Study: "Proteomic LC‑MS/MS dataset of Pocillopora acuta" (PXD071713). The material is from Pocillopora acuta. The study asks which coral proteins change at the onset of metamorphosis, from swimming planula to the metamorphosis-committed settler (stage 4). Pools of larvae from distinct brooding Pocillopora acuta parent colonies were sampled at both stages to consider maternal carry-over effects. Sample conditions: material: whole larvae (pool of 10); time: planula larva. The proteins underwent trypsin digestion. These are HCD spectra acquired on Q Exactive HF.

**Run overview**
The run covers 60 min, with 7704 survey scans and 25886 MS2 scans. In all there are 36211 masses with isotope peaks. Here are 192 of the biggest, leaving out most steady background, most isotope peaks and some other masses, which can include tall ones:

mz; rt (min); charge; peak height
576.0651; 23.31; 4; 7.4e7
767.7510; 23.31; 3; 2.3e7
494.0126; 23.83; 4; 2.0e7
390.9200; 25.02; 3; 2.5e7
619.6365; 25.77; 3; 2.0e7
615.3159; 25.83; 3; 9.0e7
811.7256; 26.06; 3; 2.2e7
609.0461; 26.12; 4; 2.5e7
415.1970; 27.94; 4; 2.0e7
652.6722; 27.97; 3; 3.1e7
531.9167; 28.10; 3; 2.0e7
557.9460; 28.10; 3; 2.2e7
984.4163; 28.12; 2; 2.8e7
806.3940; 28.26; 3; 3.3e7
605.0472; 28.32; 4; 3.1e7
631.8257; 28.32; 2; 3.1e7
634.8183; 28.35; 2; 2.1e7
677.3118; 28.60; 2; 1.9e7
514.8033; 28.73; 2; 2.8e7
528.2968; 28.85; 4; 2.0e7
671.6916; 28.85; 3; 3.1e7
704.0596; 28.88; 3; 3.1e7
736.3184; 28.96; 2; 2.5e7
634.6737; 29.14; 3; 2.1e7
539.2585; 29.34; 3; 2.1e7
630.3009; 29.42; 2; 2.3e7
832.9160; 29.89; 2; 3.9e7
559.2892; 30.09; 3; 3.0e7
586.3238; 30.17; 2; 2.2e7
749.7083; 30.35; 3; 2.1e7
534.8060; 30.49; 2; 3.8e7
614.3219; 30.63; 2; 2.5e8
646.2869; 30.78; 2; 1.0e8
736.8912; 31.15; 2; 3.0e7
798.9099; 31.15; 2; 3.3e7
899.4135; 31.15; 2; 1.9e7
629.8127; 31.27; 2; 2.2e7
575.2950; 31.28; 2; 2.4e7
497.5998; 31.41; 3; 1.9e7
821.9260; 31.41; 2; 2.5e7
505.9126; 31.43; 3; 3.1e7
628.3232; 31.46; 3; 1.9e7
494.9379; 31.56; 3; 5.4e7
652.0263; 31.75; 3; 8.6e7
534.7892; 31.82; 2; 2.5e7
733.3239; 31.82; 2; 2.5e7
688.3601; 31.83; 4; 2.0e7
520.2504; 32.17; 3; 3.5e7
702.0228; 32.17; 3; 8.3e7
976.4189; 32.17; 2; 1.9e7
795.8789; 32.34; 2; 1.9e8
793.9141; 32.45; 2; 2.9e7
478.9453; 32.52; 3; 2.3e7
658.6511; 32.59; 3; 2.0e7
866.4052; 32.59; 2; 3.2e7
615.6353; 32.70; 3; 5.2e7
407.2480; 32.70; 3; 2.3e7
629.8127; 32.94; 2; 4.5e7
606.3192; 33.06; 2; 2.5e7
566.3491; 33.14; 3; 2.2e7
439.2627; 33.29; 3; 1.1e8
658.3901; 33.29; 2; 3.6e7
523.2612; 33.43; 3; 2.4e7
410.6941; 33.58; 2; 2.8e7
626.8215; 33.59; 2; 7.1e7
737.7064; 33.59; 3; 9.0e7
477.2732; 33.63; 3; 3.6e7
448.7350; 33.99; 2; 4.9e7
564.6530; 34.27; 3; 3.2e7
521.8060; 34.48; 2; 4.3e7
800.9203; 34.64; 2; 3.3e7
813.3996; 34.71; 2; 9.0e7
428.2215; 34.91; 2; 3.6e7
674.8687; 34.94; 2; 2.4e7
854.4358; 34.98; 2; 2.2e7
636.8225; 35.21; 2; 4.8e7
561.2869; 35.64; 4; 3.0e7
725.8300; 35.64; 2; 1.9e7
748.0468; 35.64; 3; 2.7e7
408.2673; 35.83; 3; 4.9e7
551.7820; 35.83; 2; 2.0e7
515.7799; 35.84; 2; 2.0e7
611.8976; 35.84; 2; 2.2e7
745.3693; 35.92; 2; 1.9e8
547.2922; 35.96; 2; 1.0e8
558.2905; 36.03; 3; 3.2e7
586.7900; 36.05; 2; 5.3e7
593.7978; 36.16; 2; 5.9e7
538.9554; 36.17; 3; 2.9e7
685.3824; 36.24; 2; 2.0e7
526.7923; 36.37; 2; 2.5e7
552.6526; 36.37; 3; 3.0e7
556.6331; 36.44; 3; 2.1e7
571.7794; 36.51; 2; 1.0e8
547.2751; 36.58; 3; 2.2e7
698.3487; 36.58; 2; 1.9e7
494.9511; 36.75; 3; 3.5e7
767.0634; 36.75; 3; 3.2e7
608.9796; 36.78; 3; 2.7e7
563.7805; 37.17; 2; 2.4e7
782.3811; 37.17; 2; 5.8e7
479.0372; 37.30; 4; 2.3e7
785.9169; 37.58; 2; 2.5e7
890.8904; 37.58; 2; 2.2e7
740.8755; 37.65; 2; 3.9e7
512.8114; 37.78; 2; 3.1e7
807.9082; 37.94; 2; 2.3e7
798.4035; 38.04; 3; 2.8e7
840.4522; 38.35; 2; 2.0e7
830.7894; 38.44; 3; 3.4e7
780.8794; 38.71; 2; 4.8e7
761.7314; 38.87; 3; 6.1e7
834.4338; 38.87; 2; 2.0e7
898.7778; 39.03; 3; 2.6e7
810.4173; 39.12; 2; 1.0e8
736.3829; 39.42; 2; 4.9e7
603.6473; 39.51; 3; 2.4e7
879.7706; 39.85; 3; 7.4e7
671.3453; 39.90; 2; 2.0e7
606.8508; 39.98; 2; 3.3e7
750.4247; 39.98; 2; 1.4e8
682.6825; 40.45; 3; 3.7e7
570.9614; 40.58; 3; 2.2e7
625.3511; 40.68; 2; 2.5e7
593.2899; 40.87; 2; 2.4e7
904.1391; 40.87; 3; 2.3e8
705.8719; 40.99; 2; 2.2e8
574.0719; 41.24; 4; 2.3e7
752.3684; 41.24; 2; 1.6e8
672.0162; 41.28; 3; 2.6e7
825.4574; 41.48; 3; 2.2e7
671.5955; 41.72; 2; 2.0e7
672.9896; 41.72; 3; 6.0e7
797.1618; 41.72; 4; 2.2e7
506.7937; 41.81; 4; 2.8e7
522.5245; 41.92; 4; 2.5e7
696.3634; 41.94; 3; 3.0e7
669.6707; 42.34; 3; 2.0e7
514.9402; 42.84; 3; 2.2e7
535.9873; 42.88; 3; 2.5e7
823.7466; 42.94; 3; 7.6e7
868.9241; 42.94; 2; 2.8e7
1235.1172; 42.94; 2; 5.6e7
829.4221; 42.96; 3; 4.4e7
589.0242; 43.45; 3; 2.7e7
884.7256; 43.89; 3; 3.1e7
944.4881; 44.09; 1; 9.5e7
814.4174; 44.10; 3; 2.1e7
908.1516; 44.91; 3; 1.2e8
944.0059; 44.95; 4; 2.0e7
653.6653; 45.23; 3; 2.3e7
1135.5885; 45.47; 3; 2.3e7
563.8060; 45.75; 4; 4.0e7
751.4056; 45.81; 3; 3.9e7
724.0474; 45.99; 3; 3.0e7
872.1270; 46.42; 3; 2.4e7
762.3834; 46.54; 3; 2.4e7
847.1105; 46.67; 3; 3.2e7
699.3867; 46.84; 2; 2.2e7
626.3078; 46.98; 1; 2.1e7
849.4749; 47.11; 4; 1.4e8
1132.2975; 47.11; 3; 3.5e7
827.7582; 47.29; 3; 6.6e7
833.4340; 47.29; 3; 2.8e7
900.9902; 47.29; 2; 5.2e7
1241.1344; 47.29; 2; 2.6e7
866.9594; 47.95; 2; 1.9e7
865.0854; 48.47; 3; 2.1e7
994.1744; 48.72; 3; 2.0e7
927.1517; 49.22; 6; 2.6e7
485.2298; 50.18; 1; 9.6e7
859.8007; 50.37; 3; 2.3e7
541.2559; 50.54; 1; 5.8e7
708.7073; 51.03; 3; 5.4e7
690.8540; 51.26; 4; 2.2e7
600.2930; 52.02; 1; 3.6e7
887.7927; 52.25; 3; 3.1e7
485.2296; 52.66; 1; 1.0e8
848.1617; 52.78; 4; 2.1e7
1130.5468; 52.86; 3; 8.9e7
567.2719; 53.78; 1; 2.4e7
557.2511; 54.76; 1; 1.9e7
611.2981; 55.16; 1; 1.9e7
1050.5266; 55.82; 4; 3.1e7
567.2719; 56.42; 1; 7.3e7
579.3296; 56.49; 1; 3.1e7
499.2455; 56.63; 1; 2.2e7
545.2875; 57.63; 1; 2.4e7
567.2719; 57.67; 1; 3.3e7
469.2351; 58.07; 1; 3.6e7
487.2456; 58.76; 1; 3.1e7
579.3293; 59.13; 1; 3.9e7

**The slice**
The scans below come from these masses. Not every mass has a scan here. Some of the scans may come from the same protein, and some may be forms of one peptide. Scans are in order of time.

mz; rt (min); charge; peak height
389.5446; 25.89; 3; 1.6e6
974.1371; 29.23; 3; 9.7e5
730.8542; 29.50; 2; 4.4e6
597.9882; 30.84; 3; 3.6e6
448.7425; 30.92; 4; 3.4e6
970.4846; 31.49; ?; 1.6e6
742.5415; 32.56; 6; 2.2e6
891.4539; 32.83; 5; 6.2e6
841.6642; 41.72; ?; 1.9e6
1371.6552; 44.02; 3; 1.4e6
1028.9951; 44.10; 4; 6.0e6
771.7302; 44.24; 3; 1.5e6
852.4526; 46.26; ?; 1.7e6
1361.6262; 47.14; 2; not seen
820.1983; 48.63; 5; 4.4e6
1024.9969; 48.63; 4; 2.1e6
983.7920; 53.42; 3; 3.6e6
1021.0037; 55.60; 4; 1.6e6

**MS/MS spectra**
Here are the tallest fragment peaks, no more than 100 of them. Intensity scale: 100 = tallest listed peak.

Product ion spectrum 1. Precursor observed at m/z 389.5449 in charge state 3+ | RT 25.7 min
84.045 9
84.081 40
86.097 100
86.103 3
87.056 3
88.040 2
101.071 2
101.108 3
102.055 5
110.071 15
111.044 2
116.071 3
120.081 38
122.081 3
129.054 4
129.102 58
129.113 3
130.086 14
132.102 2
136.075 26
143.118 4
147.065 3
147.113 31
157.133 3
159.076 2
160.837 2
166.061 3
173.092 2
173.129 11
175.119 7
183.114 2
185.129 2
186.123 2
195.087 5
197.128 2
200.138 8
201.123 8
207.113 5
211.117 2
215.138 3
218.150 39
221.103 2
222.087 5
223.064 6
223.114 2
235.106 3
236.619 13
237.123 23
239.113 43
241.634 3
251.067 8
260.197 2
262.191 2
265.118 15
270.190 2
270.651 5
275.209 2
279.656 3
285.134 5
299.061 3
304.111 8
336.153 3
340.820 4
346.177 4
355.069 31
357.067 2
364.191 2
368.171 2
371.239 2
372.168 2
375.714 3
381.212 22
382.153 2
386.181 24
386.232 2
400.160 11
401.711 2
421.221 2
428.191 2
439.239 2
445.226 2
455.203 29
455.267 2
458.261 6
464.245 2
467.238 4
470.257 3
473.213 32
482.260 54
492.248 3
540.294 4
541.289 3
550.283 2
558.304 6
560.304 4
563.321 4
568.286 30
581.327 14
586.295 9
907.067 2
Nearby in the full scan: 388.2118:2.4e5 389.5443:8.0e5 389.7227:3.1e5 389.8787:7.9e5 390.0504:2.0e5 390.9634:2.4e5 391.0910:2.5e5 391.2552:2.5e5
Peptide: THFSIVTYAK
Conf.: 0.99
Protein: VWFA domain-containing protein (PMEA_00009234, A0AAU9WQ06, Pocillopora meandrina)
Annotation:
84.08 → immonium K-NH3
86.10 → immonium L/I
101.11 → immonium K
110.07 → immonium H
120.08 → immonium F
129.10 → y1-H2O
130.09 → y1-NH3
136.08 → immonium Y
147.11 → y1
200.14 → y2-H2O
201.12 → y2-NH3
207.11 → int FS-CO
211.12 → a2
218.15 → y2
221.10 → b2-H2O
235.11 → int FS
237.12 → int TY-CO
239.11 → b2
241.63 → y4(2+)
265.12 → int TY
285.13 → int HF
336.15 → int TYA
368.17 → b3-H2O
372.17 → int HFS
381.21 → y3
386.18 → b3
455.20 → b4-H2O
464.25 → y4-H2O
473.21 → b4
482.26 → y4
558.30 → a5
563.32 → y5-H2O
568.29 → b5-H2O
581.33 → y5
586.30 → b5

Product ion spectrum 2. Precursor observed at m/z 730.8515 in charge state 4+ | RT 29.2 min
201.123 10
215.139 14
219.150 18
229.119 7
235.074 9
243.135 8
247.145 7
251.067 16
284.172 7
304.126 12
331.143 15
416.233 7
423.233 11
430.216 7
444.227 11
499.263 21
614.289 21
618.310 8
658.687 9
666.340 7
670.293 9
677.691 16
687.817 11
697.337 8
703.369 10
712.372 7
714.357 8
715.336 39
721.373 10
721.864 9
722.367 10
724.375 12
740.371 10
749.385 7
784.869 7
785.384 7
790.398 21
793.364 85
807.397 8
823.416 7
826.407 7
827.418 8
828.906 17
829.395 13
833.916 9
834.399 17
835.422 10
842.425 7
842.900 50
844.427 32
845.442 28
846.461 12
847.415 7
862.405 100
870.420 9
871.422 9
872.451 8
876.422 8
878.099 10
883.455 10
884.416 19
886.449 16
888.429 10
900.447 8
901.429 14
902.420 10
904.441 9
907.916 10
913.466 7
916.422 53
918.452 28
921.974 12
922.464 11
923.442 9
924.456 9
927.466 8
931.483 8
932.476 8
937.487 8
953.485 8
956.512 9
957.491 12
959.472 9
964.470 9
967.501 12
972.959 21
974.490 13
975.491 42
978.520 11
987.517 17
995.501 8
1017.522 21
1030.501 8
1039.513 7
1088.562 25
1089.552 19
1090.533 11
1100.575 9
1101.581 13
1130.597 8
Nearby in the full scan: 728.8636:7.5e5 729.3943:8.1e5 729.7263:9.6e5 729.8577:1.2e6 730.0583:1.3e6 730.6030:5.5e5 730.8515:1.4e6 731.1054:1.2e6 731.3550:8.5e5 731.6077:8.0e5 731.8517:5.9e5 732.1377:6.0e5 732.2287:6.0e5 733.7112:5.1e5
Peptide: VFDEKNGDRPESPNVM[Oxidation]IIFTDGGTHK picked at isotope +1
Conf.: 0.90
Protein: VWFA domain-containing protein (PMEA_00009234, A0AAU9WQ06, Pocillopora meandrina)
Annotation:
219.15 → a2
247.15 → b2
284.17 → y2
499.26 → y5
614.29 → y6
618.31 → y11(2+)
687.82 → b12(2+)
715.34 → y7
793.36 → b14(2+)
842.90 → b15(2+)
862.41 → y8
916.42 → b16(2+)
972.96 → b17(2+)
975.49 → y9

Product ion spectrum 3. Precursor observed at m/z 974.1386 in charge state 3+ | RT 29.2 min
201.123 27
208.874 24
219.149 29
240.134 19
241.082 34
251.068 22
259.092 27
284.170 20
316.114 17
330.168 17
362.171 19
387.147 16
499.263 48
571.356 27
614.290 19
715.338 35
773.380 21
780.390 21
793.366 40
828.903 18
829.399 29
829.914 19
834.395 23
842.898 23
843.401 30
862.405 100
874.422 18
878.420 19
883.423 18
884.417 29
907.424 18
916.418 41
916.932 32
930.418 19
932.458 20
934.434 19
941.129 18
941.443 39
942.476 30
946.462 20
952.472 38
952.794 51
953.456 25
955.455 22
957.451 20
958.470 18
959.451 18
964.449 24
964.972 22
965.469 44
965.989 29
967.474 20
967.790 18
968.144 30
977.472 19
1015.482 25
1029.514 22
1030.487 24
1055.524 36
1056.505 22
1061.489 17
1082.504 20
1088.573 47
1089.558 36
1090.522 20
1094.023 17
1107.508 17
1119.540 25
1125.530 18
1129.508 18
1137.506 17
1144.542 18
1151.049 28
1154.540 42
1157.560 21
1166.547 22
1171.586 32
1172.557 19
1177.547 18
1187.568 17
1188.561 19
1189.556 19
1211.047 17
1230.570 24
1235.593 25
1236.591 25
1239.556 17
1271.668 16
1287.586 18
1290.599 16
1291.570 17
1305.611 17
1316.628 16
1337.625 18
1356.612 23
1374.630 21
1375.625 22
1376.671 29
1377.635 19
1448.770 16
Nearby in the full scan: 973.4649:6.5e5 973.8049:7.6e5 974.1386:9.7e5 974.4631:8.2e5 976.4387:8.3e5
Peptide: VFDEKNGDRPESPNVM[Oxidation]IIFTDGGTHK picked at isotope +1
Conf.: 0.99
Protein: VWFA domain-containing protein (PMEA_00009234, A0AAU9WQ06, Pocillopora meandrina)
Annotation:
219.15 → a2
284.17 → y2
362.17 → b3
499.26 → y5
614.29 → y6
715.34 → y7
793.37 → b14(2+)
834.40 → b15-NH3(2+)
842.90 → b15(2+)
843.40 → b15(2+) isotope
862.41 → y8
916.42 → b16(2+)
952.47 → prec-CH4SO(3+)
958.47 → y9-NH3
964.45 → b17-NH3(2+)
967.79 → prec-H2O(3+)
1056.51 → y19-H2O(2+)
1061.49 → b9
1088.57 → y10
1094.02 → y20(2+)
1144.54 → b20-H2O(2+)
1151.05 → y21(2+)
1230.57 → b22-H2O(2+)
1287.59 → b11
1356.61 → b12-H2O
1374.63 → b12
1375.63 → b12 isotope

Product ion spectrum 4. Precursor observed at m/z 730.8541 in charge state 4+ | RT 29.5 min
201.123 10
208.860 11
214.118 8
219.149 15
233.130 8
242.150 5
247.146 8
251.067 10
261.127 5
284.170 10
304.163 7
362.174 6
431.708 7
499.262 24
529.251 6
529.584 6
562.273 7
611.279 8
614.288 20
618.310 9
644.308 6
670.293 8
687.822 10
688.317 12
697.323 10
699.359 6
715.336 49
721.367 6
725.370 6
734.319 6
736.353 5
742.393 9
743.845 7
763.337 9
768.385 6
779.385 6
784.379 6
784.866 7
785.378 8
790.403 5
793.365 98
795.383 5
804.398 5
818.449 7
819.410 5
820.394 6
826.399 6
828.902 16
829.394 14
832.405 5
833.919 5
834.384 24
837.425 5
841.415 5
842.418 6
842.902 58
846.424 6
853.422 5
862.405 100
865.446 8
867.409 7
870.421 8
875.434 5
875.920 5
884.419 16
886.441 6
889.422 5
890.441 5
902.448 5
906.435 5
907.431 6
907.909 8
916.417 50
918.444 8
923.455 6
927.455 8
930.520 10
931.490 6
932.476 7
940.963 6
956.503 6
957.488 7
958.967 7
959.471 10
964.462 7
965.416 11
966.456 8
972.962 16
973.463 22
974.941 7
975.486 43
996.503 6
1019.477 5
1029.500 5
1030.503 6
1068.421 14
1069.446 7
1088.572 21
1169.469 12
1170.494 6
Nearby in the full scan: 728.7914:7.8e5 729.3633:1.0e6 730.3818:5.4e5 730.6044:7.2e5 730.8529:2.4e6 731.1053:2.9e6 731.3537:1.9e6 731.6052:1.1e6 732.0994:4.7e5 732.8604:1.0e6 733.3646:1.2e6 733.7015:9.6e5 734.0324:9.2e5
Peptide: VFDEKNGDRPESPNVM[Oxidation]IIFTDGGTHK picked at isotope +1
Conf.: 0.99
Protein: VWFA domain-containing protein (PMEA_00009234, A0AAU9WQ06, Pocillopora meandrina)
Annotation:
214.12 → int NV
219.15 → a2
247.15 → b2
261.13 → int M[Oxidation]I
284.17 → y2
362.17 → b3
431.71 → y8(2+)
499.26 → y5
529.25 → b14(3+)
529.58 → b14(3+) isotope
562.27 → b15(3+)
611.28 → b16(3+)
614.29 → y6
618.31 → y11(2+)
644.31 → b11(2+)
687.82 → b12(2+)
697.32 → y7-H2O
715.34 → y7
736.35 → b13(2+)
784.87 → b14-NH3(2+)
793.37 → b14(2+)
834.38 → b15-NH3(2+)
842.90 → b15(2+)
853.42 → y23(3+)
862.41 → y8
907.91 → b16-NH3(2+)
916.42 → b16(2+)
957.49 → y9-H2O
964.46 → b17-NH3(2+)
972.96 → b17(2+)
973.46 → b17(2+) isotope
975.49 → y9
1029.50 → b18(2+)
1088.57 → y10

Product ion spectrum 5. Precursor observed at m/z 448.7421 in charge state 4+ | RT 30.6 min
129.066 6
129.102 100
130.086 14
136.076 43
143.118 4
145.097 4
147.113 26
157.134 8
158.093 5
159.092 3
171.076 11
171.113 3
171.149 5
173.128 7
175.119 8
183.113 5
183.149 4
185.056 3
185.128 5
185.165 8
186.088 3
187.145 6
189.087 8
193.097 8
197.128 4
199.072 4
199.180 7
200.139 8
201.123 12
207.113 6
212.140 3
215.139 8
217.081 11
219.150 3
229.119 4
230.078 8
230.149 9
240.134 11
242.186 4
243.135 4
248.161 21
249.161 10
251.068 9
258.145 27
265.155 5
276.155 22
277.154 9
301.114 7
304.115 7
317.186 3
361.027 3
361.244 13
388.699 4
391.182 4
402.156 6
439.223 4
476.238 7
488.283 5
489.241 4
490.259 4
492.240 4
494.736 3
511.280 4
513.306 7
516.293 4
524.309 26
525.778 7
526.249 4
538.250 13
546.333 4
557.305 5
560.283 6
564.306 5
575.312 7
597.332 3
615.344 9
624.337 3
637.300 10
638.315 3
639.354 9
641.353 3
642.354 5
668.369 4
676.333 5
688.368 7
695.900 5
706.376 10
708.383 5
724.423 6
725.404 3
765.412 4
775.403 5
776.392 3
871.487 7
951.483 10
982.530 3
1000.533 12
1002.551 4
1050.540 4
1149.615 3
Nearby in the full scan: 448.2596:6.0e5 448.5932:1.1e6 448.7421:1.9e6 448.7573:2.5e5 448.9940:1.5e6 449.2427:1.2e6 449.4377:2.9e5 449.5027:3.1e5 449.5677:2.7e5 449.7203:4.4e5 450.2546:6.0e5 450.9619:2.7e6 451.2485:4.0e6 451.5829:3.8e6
Peptide: TDNALKVVGEKVFDEK
Conf.: 0.99
Protein: VWFA domain-containing protein (PMEA_00009234, A0AAU9WQ06, Pocillopora meandrina)
Annotation:
129.10 → y1-H2O
130.09 → y1-NH3
147.11 → y1
189.09 → a2
199.07 → b2-H2O
217.08 → b2
258.15 → y2-H2O
276.16 → y2
301.11 → int DNA
391.18 → y3
402.16 → b4
439.22 → y7-NH3(2+)
476.24 → y8(2+)
525.78 → y9(2+)
538.25 → y4
564.31 → y15(3+)
575.31 → y10(2+)
639.35 → y11(2+)
695.90 → y12(2+)
765.41 → y6
951.48 → y8
1050.54 → y9
1149.62 → y10
Apparently also in the isolation window: LTKEFSIYLTK/3 at m/z 448.26, with b2 215.14, y2 248.16, y3 361.24, y4 524.31, b6 706.38, y6 724.42, y7 871.49, b8 982.53, y8 1000.53

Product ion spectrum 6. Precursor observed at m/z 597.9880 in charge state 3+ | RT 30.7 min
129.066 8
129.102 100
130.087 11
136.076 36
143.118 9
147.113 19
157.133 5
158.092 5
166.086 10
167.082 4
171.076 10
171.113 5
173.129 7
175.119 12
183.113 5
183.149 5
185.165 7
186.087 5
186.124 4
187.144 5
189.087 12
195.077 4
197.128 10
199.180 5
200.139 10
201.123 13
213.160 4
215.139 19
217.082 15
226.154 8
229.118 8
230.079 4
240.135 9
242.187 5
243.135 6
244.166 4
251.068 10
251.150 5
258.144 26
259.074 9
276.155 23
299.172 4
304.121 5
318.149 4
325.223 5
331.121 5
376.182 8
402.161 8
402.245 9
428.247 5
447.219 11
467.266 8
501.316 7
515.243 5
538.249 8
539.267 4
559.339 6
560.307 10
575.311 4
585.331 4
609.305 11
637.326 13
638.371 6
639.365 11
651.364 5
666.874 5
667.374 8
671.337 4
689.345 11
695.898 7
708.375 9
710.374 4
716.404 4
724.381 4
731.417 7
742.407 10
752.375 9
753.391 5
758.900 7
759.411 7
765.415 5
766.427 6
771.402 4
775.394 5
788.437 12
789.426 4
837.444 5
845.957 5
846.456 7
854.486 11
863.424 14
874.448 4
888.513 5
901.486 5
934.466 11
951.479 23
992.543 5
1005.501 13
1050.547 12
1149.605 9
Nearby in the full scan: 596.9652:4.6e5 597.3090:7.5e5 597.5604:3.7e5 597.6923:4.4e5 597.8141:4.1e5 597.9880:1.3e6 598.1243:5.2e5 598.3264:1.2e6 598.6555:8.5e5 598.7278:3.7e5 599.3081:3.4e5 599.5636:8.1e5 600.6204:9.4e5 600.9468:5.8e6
Same neutral mass as scan 5, at another charge and at about the same time. Shared peaks include scan 5's y4, y6, y8, y9, y10, y10(2+), y11(2+) and y12(2+).
Peptide: TDNALKVVGEKVFDEK
Conf.: 0.99
Protein: VWFA domain-containing protein (PMEA_00009234, A0AAU9WQ06, Pocillopora meandrina)
Annotation:
129.10 → y1-H2O
130.09 → y1-NH3
147.11 → y1
189.09 → a2
217.08 → b2
258.14 → y2-H2O
276.16 → y2
299.17 → int NAL
331.12 → b3
402.16 → b4
515.24 → b5
538.25 → y4
575.31 → y10(2+)
637.33 → y5
639.37 → y11(2+)
695.90 → y12(2+)
731.42 → y13(2+)
742.41 → b7
758.90 → b14(2+)
765.42 → y6
788.44 → y14(2+)
837.44 → y15-NH3(2+)
845.96 → y15(2+)
846.46 → y15(2+) isotope
934.47 → y8-NH3
951.48 → y8
1050.55 → y9
1149.61 → y10

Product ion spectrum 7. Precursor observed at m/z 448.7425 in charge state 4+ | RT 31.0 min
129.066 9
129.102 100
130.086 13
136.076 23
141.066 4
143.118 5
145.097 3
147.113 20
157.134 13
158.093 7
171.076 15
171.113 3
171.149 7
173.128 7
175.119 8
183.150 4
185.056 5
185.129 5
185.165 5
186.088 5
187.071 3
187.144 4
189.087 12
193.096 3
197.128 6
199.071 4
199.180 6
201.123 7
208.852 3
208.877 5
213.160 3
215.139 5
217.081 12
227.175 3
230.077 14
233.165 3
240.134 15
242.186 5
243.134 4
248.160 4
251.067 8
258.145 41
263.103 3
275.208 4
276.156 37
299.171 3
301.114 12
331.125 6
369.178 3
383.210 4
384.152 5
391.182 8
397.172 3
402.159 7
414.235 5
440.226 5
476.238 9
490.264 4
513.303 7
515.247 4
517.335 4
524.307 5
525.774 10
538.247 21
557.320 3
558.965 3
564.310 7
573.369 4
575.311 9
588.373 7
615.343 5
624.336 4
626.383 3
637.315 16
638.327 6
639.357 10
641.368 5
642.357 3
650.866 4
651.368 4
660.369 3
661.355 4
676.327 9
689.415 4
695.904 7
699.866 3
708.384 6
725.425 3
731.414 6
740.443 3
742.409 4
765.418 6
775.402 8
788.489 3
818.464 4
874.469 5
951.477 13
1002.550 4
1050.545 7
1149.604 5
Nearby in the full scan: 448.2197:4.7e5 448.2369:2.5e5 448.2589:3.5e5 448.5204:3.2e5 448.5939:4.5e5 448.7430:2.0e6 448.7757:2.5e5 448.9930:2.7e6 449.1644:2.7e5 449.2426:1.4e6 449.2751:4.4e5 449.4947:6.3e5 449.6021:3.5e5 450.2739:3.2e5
Same neutral mass as scan 6, at another charge and at about the same time. Recurring here: that scan's y6, y8, y9, y10, y10(2+), y11(2+), y12(2+) and y13(2+).
Peptide: TDNALKVVGEKVFDEK
Conf.: 0.99
Protein: VWFA domain-containing protein (PMEA_00009234, A0AAU9WQ06, Pocillopora meandrina)
Annotation:
129.10 → y1-H2O
130.09 → y1-NH3
147.11 → y1
189.09 → a2
199.07 → b2-H2O
217.08 → b2
258.15 → y2-H2O
276.16 → y2
299.17 → int NAL
301.11 → int DNA
331.13 → b3
383.21 → y6(2+)
384.15 → b4-H2O
391.18 → y3
402.16 → b4
414.24 → int VGEK
476.24 → y8(2+)
490.26 → int KVFD
515.25 → b5
525.77 → y9(2+)
538.25 → y4
564.31 → y15(3+)
575.31 → y10(2+)
637.32 → y5
639.36 → y11(2+)
695.90 → y12(2+)
731.41 → y13(2+)
742.41 → b7
765.42 → y6
951.48 → y8
1050.55 → y9
1149.60 → y10

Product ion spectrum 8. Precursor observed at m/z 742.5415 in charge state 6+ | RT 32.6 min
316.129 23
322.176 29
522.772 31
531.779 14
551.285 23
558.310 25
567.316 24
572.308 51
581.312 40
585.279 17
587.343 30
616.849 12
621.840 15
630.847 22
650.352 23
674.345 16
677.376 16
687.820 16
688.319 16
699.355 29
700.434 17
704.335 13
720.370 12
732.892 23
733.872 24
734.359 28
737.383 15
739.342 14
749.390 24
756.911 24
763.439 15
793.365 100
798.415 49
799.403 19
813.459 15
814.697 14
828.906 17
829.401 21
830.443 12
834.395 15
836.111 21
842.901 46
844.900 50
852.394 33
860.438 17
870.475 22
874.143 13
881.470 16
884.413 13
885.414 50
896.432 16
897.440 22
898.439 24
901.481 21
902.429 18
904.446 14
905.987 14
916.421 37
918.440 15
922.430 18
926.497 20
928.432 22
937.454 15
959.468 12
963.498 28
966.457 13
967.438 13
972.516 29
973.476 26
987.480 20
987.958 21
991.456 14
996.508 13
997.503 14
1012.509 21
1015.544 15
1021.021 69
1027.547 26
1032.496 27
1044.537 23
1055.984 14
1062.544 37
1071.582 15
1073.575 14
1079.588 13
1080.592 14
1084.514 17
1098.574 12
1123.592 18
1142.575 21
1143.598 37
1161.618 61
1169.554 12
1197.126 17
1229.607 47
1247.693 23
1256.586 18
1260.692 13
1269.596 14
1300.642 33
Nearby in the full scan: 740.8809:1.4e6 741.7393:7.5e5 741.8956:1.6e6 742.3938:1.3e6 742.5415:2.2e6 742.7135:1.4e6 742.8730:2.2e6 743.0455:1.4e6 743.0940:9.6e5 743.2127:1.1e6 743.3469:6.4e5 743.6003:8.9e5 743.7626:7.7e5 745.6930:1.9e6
Peptide: VFDEKNGDRPESPNVM[Oxidation]IIFTDGGTHKSSKPYSTVLPTLEK
Conf.: 0.90
Protein: VWFA domain-containing protein (PMEA_00009234, A0AAU9WQ06, Pocillopora meandrina)
Annotation:
567.32 → y10-NH3(2+)
587.34 → y5
677.38 → y19(3+)
687.82 → b12(2+)
688.32 → b12(2+) isotope
700.43 → y6
749.39 → y21(3+)
793.37 → b14(2+)
798.42 → y22(3+)
834.40 → b15-NH3(2+)
836.11 → y23(3+)
842.90 → b15(2+)
916.42 → b16(2+)
1015.54 → y19(2+)
1123.59 → y21(2+)
1197.13 → y22(2+)
1247.69 → y11
1269.60 → b11-H2O

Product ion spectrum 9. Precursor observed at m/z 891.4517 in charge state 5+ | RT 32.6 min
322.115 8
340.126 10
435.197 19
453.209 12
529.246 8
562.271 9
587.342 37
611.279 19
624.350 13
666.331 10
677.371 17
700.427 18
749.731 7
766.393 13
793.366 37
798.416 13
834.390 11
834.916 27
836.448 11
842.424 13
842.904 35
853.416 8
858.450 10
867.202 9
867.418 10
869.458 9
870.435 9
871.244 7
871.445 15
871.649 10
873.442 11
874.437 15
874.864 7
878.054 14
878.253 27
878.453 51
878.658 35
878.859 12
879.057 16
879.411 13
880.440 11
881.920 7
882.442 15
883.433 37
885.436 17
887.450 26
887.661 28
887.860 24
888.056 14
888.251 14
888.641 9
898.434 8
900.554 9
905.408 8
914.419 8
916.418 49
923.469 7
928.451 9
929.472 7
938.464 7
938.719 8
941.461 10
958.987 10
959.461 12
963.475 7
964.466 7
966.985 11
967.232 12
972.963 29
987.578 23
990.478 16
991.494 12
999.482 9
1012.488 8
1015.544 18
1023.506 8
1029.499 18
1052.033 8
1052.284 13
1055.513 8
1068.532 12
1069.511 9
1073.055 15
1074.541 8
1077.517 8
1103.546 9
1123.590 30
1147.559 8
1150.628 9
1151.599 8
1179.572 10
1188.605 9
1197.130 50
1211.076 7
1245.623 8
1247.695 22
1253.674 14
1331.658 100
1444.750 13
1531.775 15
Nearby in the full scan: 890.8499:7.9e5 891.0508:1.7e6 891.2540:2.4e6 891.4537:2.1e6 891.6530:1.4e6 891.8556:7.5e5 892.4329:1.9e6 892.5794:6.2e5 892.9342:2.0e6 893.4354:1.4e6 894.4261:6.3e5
Peptide: VFDEKNGDRPESPNVM[Oxidation]IIFTDGGTHKSSKPYSTVLPTLEK picked at isotope +3
Conf.: 0.90
Protein: VWFA domain-containing protein (PMEA_00009234, A0AAU9WQ06, Pocillopora meandrina)
Annotation:
453.21 → b8(2+)
529.25 → b14(3+)
562.27 → b15(3+)
587.34 → y5
611.28 → b16(3+)
624.35 → y11(2+)
677.37 → y19(3+)
700.43 → y6
793.37 → b14(2+)
798.42 → y22(3+)
834.39 → b15-NH3(2+)
842.90 → b15(2+)
878.05 → prec-CH4SO(5+)
878.25 → prec-CH4SO(5+) isotope
878.45 → prec-CH4SO(5+) 2nd isotope
878.66 → prec-CH4SO(5+) 3rd isotope
879.41 → b24(3+)
887.45 → prec-NH3(5+)
900.55 → y8
905.41 → b8
916.42 → b16(2+)
972.96 → b17(2+)
987.58 → y9
1015.54 → y19(2+)
1029.50 → b18(2+)
1068.53 → b29(3+)
1073.06 → y20(2+)
1123.59 → y21(2+)
1150.63 → y10
1188.61 → y22-NH3(2+)
1197.13 → y22(2+)
1211.08 → b21(2+)
1247.70 → y11
1253.67 → y23(2+)

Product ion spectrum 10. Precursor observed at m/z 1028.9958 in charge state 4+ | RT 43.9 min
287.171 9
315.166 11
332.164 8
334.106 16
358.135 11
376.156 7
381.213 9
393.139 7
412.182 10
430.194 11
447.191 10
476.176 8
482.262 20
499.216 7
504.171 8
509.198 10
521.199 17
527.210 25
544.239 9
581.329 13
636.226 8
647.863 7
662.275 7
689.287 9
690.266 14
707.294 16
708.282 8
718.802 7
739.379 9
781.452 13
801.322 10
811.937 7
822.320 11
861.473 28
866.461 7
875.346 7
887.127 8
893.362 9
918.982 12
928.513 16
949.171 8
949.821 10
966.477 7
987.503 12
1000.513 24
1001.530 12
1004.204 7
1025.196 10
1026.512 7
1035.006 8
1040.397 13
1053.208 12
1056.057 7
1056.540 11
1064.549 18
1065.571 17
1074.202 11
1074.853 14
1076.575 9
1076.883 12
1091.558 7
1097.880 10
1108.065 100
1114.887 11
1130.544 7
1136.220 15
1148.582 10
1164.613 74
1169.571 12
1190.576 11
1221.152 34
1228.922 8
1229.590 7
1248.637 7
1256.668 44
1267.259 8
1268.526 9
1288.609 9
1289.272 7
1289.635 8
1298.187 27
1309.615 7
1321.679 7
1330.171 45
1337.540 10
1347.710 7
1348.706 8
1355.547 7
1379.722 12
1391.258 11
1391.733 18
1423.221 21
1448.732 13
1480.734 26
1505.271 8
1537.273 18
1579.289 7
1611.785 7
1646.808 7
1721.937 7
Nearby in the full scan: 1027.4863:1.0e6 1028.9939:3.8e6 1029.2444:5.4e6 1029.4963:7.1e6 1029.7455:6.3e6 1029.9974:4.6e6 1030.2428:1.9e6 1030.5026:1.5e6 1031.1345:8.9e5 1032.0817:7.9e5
Compared with scan 1, this peptide measures about 2946.34 Da heavier. The peaks in common include that scan's y3, y4 and y5.
Peptide: SVGADNYDAM[Oxidation]LDSVM[Oxidation]ALISQYDVGRDKTHFSIVTYAK
Conf.: 0.99
Protein: VWFA domain-containing protein (PMEA_00009234, A0AAU9WQ06, Pocillopora meandrina)
Annotation:
287.17 → a4
315.17 → b4
332.16 → int AM[Oxidation]L
334.11 → int DAM[Oxidation]
358.14 → int GADN
376.16 → int M[Oxidation]LD
381.21 → y3
393.14 → int DNY
412.18 → b5-H2O
430.19 → b5
447.19 → int DAM[Oxidation]L
482.26 → y4
527.21 → b6-NH3
544.24 → b6
581.33 → y5
647.86 → y11(2+)
689.29 → b7-H2O
690.27 → b7-NH3
707.29 → b7
781.45 → y7
811.94 → y14(2+)
822.32 → b8
861.47 → y15(2+)
875.35 → b9-H2O
887.13 → y23(3+)
893.36 → b9
918.98 → y16(2+)
928.51 → y8
949.17 → y25(3+)
987.50 → y26(3+)
1000.51 → y17(2+)
1025.20 → y27(3+)
1040.40 → b10
1064.55 → y18(2+)
1065.57 → y9
1074.20 → y28(3+)
1097.88 → y29(3+)
1108.07 → y19(2+)
1136.22 → y30(3+)
1164.61 → y20(2+)
1190.58 → y31(3+)
1221.15 → y21(2+)
1256.67 → y22(2+)
1268.53 → b12
1298.19 → y23-CH4SO(2+)
1309.62 → y35(3+)
1321.68 → y23-NH3(2+)
1330.17 → y23(2+)
1337.54 → b13-H2O
1347.71 → y24-CH4SO(2+)
1355.55 → b13
1379.72 → y24(2+)
1391.73 → y12-H2O
1423.22 → y25(2+)
1480.73 → y26(2+)
1537.27 → y27(2+)
1721.94 → y15

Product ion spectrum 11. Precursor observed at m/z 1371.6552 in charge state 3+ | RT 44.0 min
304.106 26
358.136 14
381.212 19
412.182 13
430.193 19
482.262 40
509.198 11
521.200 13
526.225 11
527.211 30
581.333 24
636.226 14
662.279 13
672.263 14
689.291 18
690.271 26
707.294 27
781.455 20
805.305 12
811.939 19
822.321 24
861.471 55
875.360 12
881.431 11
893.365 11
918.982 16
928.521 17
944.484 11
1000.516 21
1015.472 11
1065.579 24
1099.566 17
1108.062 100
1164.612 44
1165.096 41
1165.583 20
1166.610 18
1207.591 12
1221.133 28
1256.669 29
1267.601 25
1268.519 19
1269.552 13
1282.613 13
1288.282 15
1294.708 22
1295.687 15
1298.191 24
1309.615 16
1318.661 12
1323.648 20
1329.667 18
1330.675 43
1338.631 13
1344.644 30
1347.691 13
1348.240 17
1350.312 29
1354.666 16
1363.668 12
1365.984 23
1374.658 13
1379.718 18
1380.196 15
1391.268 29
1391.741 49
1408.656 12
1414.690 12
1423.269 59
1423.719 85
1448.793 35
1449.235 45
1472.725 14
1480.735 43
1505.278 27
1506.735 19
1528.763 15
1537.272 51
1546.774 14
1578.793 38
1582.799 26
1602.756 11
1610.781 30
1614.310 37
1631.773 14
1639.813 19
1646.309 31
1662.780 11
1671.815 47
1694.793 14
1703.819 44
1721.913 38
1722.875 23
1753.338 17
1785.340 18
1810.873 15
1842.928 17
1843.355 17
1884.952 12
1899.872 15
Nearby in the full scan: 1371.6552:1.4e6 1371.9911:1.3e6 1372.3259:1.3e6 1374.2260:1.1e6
Same neutral mass as scan 10, in a different charge state and at about the same time. The peaks in common include that scan's y19(2+), y20(2+), y21(2+), y22(2+), y24(2+), y26(2+), y27(2+) and y35(3+).
Peptide: SVGADNYDAM[Oxidation]LDSVM[Oxidation]ALISQYDVGRDKTHFSIVTYAK
Conf.: 0.99
Protein: VWFA domain-containing protein (PMEA_00009234, A0AAU9WQ06, Pocillopora meandrina)
Annotation:
358.14 → int GADN
381.21 → y3
412.18 → b5-H2O
430.19 → b5
482.26 → y4
526.23 → b6-H2O
527.21 → b6-NH3
581.33 → y5
689.29 → b7-H2O
690.27 → b7-NH3
707.29 → b7
781.46 → y7
805.31 → b8-NH3
811.94 → y14(2+)
822.32 → b8
861.47 → y15(2+)
875.36 → b9-H2O
893.37 → b9
918.98 → y16(2+)
928.52 → y8
1000.52 → y17(2+)
1065.58 → y9
1099.57 → y19-NH3(2+)
1108.06 → y19(2+)
1164.61 → y20(2+)
1166.61 → y10
1221.13 → y21(2+)
1256.67 → y22(2+)
1268.52 → b12
1294.71 → y11
1309.62 → y35(3+)
1365.98 → prec-NH3(3+)
1379.72 → y24(2+)
1391.74 → y12-H2O
1414.69 → y25-NH3(2+)
1480.74 → y26(2+)
1505.28 → y27-CH4SO(2+)
1528.76 → y27-NH3(2+)
1537.27 → y27(2+)
1610.78 → y28(2+)
1646.31 → y29(2+)
1703.82 → y30(2+)
1721.91 → y15
1785.34 → y31(2+)
1899.87 → y33(2+)

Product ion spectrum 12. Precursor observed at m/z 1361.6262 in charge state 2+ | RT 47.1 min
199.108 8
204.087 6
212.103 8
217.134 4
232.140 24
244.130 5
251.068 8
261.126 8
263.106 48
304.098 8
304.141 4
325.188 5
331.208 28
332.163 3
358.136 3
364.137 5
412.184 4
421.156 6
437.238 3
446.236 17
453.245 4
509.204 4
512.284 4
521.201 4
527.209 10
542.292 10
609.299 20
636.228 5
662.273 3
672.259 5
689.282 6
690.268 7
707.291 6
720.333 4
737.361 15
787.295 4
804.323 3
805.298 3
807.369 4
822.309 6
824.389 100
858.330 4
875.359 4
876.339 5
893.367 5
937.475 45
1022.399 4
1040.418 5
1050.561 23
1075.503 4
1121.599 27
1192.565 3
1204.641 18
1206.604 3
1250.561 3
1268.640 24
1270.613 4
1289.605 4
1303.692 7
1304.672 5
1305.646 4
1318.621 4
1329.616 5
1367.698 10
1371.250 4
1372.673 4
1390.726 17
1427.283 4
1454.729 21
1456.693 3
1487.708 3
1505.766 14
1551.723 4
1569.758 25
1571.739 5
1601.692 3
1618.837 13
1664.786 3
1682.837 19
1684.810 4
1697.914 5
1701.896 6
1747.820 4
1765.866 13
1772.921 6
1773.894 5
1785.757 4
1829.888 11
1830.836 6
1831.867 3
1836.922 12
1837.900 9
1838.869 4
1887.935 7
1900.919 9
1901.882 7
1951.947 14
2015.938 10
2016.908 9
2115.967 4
Compared with scan 11, the neutral mass is about 1390.71 Da lighter. Shared peaks include that scan's b7 and b9. Shifted by that mass: scan 11's y15 to 331.21 (y3 here).
Peptide: SVGADNYDAM[Oxidation]LDSVM[Oxidation]ALISQYDVGR
Conf.: 0.99
Protein: VWFA domain-containing protein (PMEA_00009234, A0AAU9WQ06, Pocillopora meandrina)
Annotation:
232.14 → y2
244.13 → b3
261.13 → int M[Oxidation]L
331.21 → y3
332.16 → int AM[Oxidation]L
358.14 → int GADN
412.18 → b5-H2O
446.24 → y4
527.21 → b6-NH3
609.30 → y5
689.28 → b7-H2O
690.27 → b7-NH3
707.29 → b7
720.33 → y6-NH3
737.36 → y6
804.32 → b8-H2O
805.30 → b8-NH3
807.37 → y7-NH3
824.39 → y7
875.36 → b9-H2O
876.34 → b9-NH3
893.37 → b9
937.48 → y8
1022.40 → b10-H2O
1050.56 → y9
1121.60 → y10
1268.64 → y11
1329.62 → prec-CH4SO(2+)
1367.70 → y12
1390.73 → y13-CH4SO
1454.73 → y13
1505.77 → y14-CH4SO
1569.76 → y14
1618.84 → y15-CH4SO
1682.84 → y15
1785.76 → b17
1829.89 → y16
1836.92 → y17-CH4SO
1900.92 → y17
1951.95 → y18-CH4SO
2015.94 → y18

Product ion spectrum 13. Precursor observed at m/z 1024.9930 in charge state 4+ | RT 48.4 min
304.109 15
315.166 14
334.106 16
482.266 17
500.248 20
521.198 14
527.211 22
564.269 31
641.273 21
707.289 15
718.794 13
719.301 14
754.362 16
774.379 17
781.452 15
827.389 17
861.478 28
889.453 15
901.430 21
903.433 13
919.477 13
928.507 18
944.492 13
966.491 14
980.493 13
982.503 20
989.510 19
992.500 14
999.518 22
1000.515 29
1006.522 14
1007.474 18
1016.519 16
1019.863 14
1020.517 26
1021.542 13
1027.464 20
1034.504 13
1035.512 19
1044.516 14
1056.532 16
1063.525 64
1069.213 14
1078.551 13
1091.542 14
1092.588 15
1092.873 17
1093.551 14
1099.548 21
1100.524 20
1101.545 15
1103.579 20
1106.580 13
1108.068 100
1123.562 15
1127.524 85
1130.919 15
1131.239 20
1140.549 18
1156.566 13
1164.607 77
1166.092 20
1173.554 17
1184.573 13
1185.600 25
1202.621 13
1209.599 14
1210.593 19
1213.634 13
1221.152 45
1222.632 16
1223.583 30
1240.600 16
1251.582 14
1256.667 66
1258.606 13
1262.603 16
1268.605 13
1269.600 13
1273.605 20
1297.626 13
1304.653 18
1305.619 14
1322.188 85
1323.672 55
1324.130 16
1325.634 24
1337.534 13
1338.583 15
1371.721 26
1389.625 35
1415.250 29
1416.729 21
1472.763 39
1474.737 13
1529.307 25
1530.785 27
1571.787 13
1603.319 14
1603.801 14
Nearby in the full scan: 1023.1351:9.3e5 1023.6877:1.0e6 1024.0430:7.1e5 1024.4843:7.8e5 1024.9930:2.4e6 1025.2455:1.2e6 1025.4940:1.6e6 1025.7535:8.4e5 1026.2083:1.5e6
Against scan 11, the neutral mass is about 16.00 Da lighter. The peaks in common include that scan's y7, y8, y15(2+), y17(2+), y19(2+), y20(2+), y21(2+) and y22(2+). Shifted by that mass, divided by the ion's charge: that scan's y24(2+) to 1371.72, y26(2+) to 1472.76.
Peptide: SVGADNYDAM[Oxidation]LDSVMALISQYDVGRDKTHFSIVTYAK
Conf.: 0.90
Protein: VWFA domain-containing protein (PMEA_00009234, A0AAU9WQ06, Pocillopora meandrina)
Annotation:
315.17 → b4
334.11 → int DAM[Oxidation]
482.27 → y4
527.21 → b6-NH3
707.29 → b7
781.45 → y7
861.48 → y15(2+)
928.51 → y8
1000.52 → y17(2+)
1019.86 → y27(3+)
1099.55 → y19-NH3(2+)
1108.07 → y19(2+)
1164.61 → y20(2+)
1221.15 → y21(2+)
1256.67 → y22(2+)
1322.19 → y23(2+)
1337.53 → b13-H2O
1371.72 → y24(2+)
1415.25 → y25(2+)
1472.76 → y26(2+)
1529.31 → y27(2+)

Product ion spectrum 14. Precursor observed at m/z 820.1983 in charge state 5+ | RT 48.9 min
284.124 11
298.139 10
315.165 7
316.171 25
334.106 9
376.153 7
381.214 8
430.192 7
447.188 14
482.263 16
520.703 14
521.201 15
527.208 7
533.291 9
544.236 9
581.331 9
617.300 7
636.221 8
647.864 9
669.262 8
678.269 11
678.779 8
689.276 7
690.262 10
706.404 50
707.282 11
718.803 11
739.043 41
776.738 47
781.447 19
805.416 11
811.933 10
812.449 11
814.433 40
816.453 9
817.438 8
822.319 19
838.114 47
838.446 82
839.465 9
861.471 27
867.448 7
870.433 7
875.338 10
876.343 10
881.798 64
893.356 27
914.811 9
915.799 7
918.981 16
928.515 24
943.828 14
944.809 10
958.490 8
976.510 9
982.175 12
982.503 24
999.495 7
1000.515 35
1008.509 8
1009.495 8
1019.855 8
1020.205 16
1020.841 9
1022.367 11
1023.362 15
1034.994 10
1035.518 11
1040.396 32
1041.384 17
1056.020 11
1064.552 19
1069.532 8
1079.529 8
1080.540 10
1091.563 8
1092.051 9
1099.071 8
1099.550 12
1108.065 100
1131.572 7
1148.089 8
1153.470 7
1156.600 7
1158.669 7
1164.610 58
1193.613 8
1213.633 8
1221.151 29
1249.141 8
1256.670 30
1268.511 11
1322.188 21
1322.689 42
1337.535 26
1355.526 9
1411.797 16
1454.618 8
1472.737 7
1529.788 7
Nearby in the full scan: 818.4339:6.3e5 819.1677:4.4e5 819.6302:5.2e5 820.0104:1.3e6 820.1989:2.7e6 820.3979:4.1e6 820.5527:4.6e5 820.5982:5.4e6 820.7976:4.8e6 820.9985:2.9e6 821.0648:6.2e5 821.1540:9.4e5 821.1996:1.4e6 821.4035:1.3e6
Same neutral mass as scan 13, at another charge and at about the same time. Shared peaks include scan 13's y17(2+), y19(2+), y20(2+), y21(2+), y22(2+), y23(2+), y26(2+) and y27(3+).
Peptide: SVGADNYDAM[Oxidation]LDSVMALISQYDVGRDKTHFSIVTYAK
Conf.: 0.99
Protein: VWFA domain-containing protein (PMEA_00009234, A0AAU9WQ06, Pocillopora meandrina)
Annotation:
315.17 → b4
316.17 → int MAL
334.11 → int DAM[Oxidation]
376.15 → int M[Oxidation]LD
381.21 → y3
430.19 → b5
447.19 → int DAM[Oxidation]L
482.26 → y4
527.21 → b6-NH3
533.29 → y9(2+)
544.24 → b6
581.33 → y5
647.86 → y11(2+)
689.28 → b7-H2O
690.26 → b7-NH3
739.04 → y19(3+)
776.74 → y20(3+)
781.45 → y7
811.93 → y14(2+)
814.43 → y21(3+)
822.32 → b8
838.11 → y22(3+)
838.45 → y22(3+) isotope
861.47 → y15(2+)
875.34 → b9-H2O
876.34 → b9-NH3
881.80 → y23(3+)
893.36 → b9
914.81 → y24(3+)
918.98 → y16(2+)
928.52 → y8
943.83 → y25(3+)
982.18 → y26(3+)
982.50 → y26(3+) isotope
1000.52 → y17(2+)
1019.86 → y27(3+)
1023.36 → b10-NH3
1040.40 → b10
1056.02 → y18-NH3(2+)
1064.55 → y18(2+)
1099.07 → y19-H2O(2+)
1099.55 → y19-NH3(2+)
1108.07 → y19(2+)
1153.47 → b11
1164.61 → y20(2+)
1221.15 → y21(2+)
1256.67 → y22(2+)
1268.51 → b12
1322.19 → y23(2+)
1322.69 → y23(2+) isotope
1337.54 → b13-H2O
1355.53 → b13
1454.62 → b14
1472.74 → y26(2+)

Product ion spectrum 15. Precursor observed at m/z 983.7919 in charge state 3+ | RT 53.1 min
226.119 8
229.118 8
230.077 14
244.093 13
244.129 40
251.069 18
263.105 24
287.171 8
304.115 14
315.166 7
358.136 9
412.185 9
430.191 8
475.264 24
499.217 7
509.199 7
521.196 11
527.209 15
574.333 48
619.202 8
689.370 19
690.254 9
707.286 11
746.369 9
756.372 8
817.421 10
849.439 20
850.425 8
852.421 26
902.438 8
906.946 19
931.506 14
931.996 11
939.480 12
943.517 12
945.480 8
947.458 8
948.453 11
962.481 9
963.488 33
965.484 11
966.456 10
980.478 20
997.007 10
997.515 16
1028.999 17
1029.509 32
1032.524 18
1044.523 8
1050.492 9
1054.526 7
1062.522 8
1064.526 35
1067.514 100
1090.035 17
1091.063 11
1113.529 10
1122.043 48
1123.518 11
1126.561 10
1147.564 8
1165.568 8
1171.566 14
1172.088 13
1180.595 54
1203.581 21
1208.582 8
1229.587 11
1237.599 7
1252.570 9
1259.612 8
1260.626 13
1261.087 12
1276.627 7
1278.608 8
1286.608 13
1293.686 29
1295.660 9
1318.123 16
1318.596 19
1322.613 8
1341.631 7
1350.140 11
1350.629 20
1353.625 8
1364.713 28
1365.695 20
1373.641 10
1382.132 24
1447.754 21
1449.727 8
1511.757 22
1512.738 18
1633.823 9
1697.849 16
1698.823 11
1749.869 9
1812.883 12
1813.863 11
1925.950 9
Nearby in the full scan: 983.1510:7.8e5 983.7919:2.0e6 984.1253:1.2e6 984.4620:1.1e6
Against scan 11, this peptide measures about 1163.59 Da lighter. The peaks in common include scan 11's b5. Moved by the same mass, divided by the ion's charge: scan 11's y28(2+) to 1029.00 (y18(2+) here), y29(2+) to 1064.53 (y19(2+) here), y30(2+) to 1122.04 (y20(2+) here).
Peptide: SVGADNYDAMLDSVM[Oxidation]ALISQYDVGRDK
Conf.: 0.99
Protein: VWFA domain-containing protein (PMEA_00009234, A0AAU9WQ06, Pocillopora meandrina)
Annotation:
226.12 → b3-H2O
229.12 → int LD
230.08 → int DN
244.09 → int GAD
244.13 → b3
287.17 → a4
315.17 → b4
358.14 → int GADN
412.19 → b5-H2O
430.19 → b5
475.26 → y4
527.21 → b6-NH3
574.33 → y5
689.37 → y6
756.37 → y13(2+)
849.44 → y15(2+)
852.42 → y7
906.95 → y16(2+)
962.48 → y8-H2O
963.49 → y17(2+)
980.48 → y8
997.01 → y18-CH4SO(2+)
997.52 → y18-CH4SO(2+) isotope
1029.00 → y18(2+)
1029.51 → y18(2+) isotope
1032.52 → y19-CH4SO(2+)
1050.49 → y9-NH3
1064.53 → y19(2+)
1067.51 → y9
1090.04 → y20-CH4SO(2+)
1113.53 → y20-NH3(2+)
1122.04 → y20(2+)
1171.57 → y21-CH4SO(2+)
1180.60 → y10
1203.58 → y21(2+)
1293.69 → y11
1318.12 → y23(2+)
1350.14 → y25-CH4SO(2+)
1353.63 → y24(2+)
1364.71 → y12
1373.64 → y25-NH3(2+)
1382.13 → y25(2+)
1447.75 → y13-CH4SO
1511.76 → y13
1697.85 → y15
1812.88 → y16
1925.95 → y17

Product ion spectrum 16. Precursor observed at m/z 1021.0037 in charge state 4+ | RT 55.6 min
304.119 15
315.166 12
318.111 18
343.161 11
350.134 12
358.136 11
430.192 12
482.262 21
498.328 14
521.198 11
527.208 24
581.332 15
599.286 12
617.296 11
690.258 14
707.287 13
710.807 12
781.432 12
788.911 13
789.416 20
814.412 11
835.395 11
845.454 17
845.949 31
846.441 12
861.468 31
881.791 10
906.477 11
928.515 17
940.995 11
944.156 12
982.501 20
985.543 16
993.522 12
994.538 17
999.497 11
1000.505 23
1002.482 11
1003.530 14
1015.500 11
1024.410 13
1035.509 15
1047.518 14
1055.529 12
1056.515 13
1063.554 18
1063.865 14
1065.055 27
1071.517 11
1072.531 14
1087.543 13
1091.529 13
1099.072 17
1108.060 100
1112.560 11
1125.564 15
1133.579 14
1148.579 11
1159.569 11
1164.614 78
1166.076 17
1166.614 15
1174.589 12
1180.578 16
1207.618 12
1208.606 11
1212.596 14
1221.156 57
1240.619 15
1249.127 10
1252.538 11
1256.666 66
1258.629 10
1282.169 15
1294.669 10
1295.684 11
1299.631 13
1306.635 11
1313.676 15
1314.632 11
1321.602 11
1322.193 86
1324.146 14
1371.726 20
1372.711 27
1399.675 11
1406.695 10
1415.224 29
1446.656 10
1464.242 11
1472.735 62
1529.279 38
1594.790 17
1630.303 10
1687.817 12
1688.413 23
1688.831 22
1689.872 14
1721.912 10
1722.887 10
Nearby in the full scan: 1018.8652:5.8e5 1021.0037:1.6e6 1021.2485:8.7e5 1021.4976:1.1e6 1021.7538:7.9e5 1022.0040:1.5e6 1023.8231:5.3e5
Compared with scan 13, this peptide measures about 15.96 Da lighter. Shared peaks include scan 13's y20(2+), y21(2+), y22(2+), y23(2+), y24(2+), y25(2+), y26(2+) and y27(2+).
Peptide: SVGADNYDAMLDSVMALISQYDVGRDKTHFSIVTYAK
Conf.: 0.90
Protein: VWFA domain-containing protein (PMEA_00009234, A0AAU9WQ06, Pocillopora meandrina)
Annotation:
315.17 → b4
318.11 → int DAM
343.16 → int VGAD
350.13 → int YDA
358.14 → int GADN
430.19 → b5
482.26 → y4
527.21 → b6-NH3
581.33 → y5
707.29 → b7
781.43 → y7
861.47 → y15(2+)
881.79 → y23(3+)
928.52 → y8
1000.51 → y17(2+)
1024.41 → b10
1055.53 → y18-H2O(2+)
1063.55 → y28(3+)
1099.07 → y19-H2O(2+)
1108.06 → y19(2+)
1125.56 → y30(3+)
1164.61 → y20(2+)
1166.61 → y10
1221.16 → y21(2+)
1252.54 → b12
1256.67 → y22(2+)
1313.68 → y23-NH3(2+)
1322.19 → y23(2+)
1371.73 → y24(2+)
1406.70 → y25-NH3(2+)
1415.22 → y25(2+)
1464.24 → y26-NH3(2+)
1472.74 → y26(2+)
1529.28 → y27(2+)
1594.79 → y28(2+)
1630.30 → y29(2+)
1687.82 → y30(2+)
1721.91 → y15

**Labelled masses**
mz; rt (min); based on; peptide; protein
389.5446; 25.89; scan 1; THFSIVTYAK; VWFA domain-containing protein (A0AAU9WQ06)
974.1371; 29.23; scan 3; VFDEKNGDRPESPNVM[Oxidation]IIFTDGGTHK picked at isotope +1; VWFA domain-containing protein (A0AAU9WQ06)
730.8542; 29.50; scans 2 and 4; VFDEKNGDRPESPNVM[Oxidation]IIFTDGGTHK picked at isotope +1; VWFA domain-containing protein (A0AAU9WQ06)
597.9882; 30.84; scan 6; TDNALKVVGEKVFDEK; VWFA domain-containing protein (A0AAU9WQ06)
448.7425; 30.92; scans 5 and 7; TDNALKVVGEKVFDEK; VWFA domain-containing protein (A0AAU9WQ06)
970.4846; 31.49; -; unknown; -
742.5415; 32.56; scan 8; VFDEKNGDRPESPNVM[Oxidation]IIFTDGGTHKSSKPYSTVLPTLEK; VWFA domain-containing protein (A0AAU9WQ06)
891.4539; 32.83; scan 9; VFDEKNGDRPESPNVM[Oxidation]IIFTDGGTHKSSKPYSTVLPTLEK picked at isotope +3; VWFA domain-containing protein (A0AAU9WQ06)
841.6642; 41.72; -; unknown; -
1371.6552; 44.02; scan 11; SVGADNYDAM[Oxidation]LDSVM[Oxidation]ALISQYDVGRDKTHFSIVTYAK; VWFA domain-containing protein (A0AAU9WQ06)
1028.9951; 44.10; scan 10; SVGADNYDAM[Oxidation]LDSVM[Oxidation]ALISQYDVGRDKTHFSIVTYAK; VWFA domain-containing protein (A0AAU9WQ06)
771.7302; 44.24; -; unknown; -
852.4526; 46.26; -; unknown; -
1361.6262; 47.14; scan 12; SVGADNYDAM[Oxidation]LDSVM[Oxidation]ALISQYDVGR; VWFA domain-containing protein (A0AAU9WQ06)
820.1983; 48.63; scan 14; SVGADNYDAM[Oxidation]LDSVMALISQYDVGRDKTHFSIVTYAK; VWFA domain-containing protein (A0AAU9WQ06)
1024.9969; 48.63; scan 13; SVGADNYDAM[Oxidation]LDSVMALISQYDVGRDKTHFSIVTYAK; VWFA domain-containing protein (A0AAU9WQ06)
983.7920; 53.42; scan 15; SVGADNYDAMLDSVM[Oxidation]ALISQYDVGRDK; VWFA domain-containing protein (A0AAU9WQ06)
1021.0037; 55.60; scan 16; SVGADNYDAMLDSVMALISQYDVGRDKTHFSIVTYAK; VWFA domain-containing protein (A0AAU9WQ06)

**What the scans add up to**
- Scans 1, 2, 3, 4, 5, 6, 7, 8, 9, 10, 11, 12, 13, 14, 15 and 16: 7 peptides of VWFA domain-containing protein (PMEA_00009234, A0AAU9WQ06, Pocillopora meandrina). These scans cover residues 32-68 and 106-156 of its 1151 residues.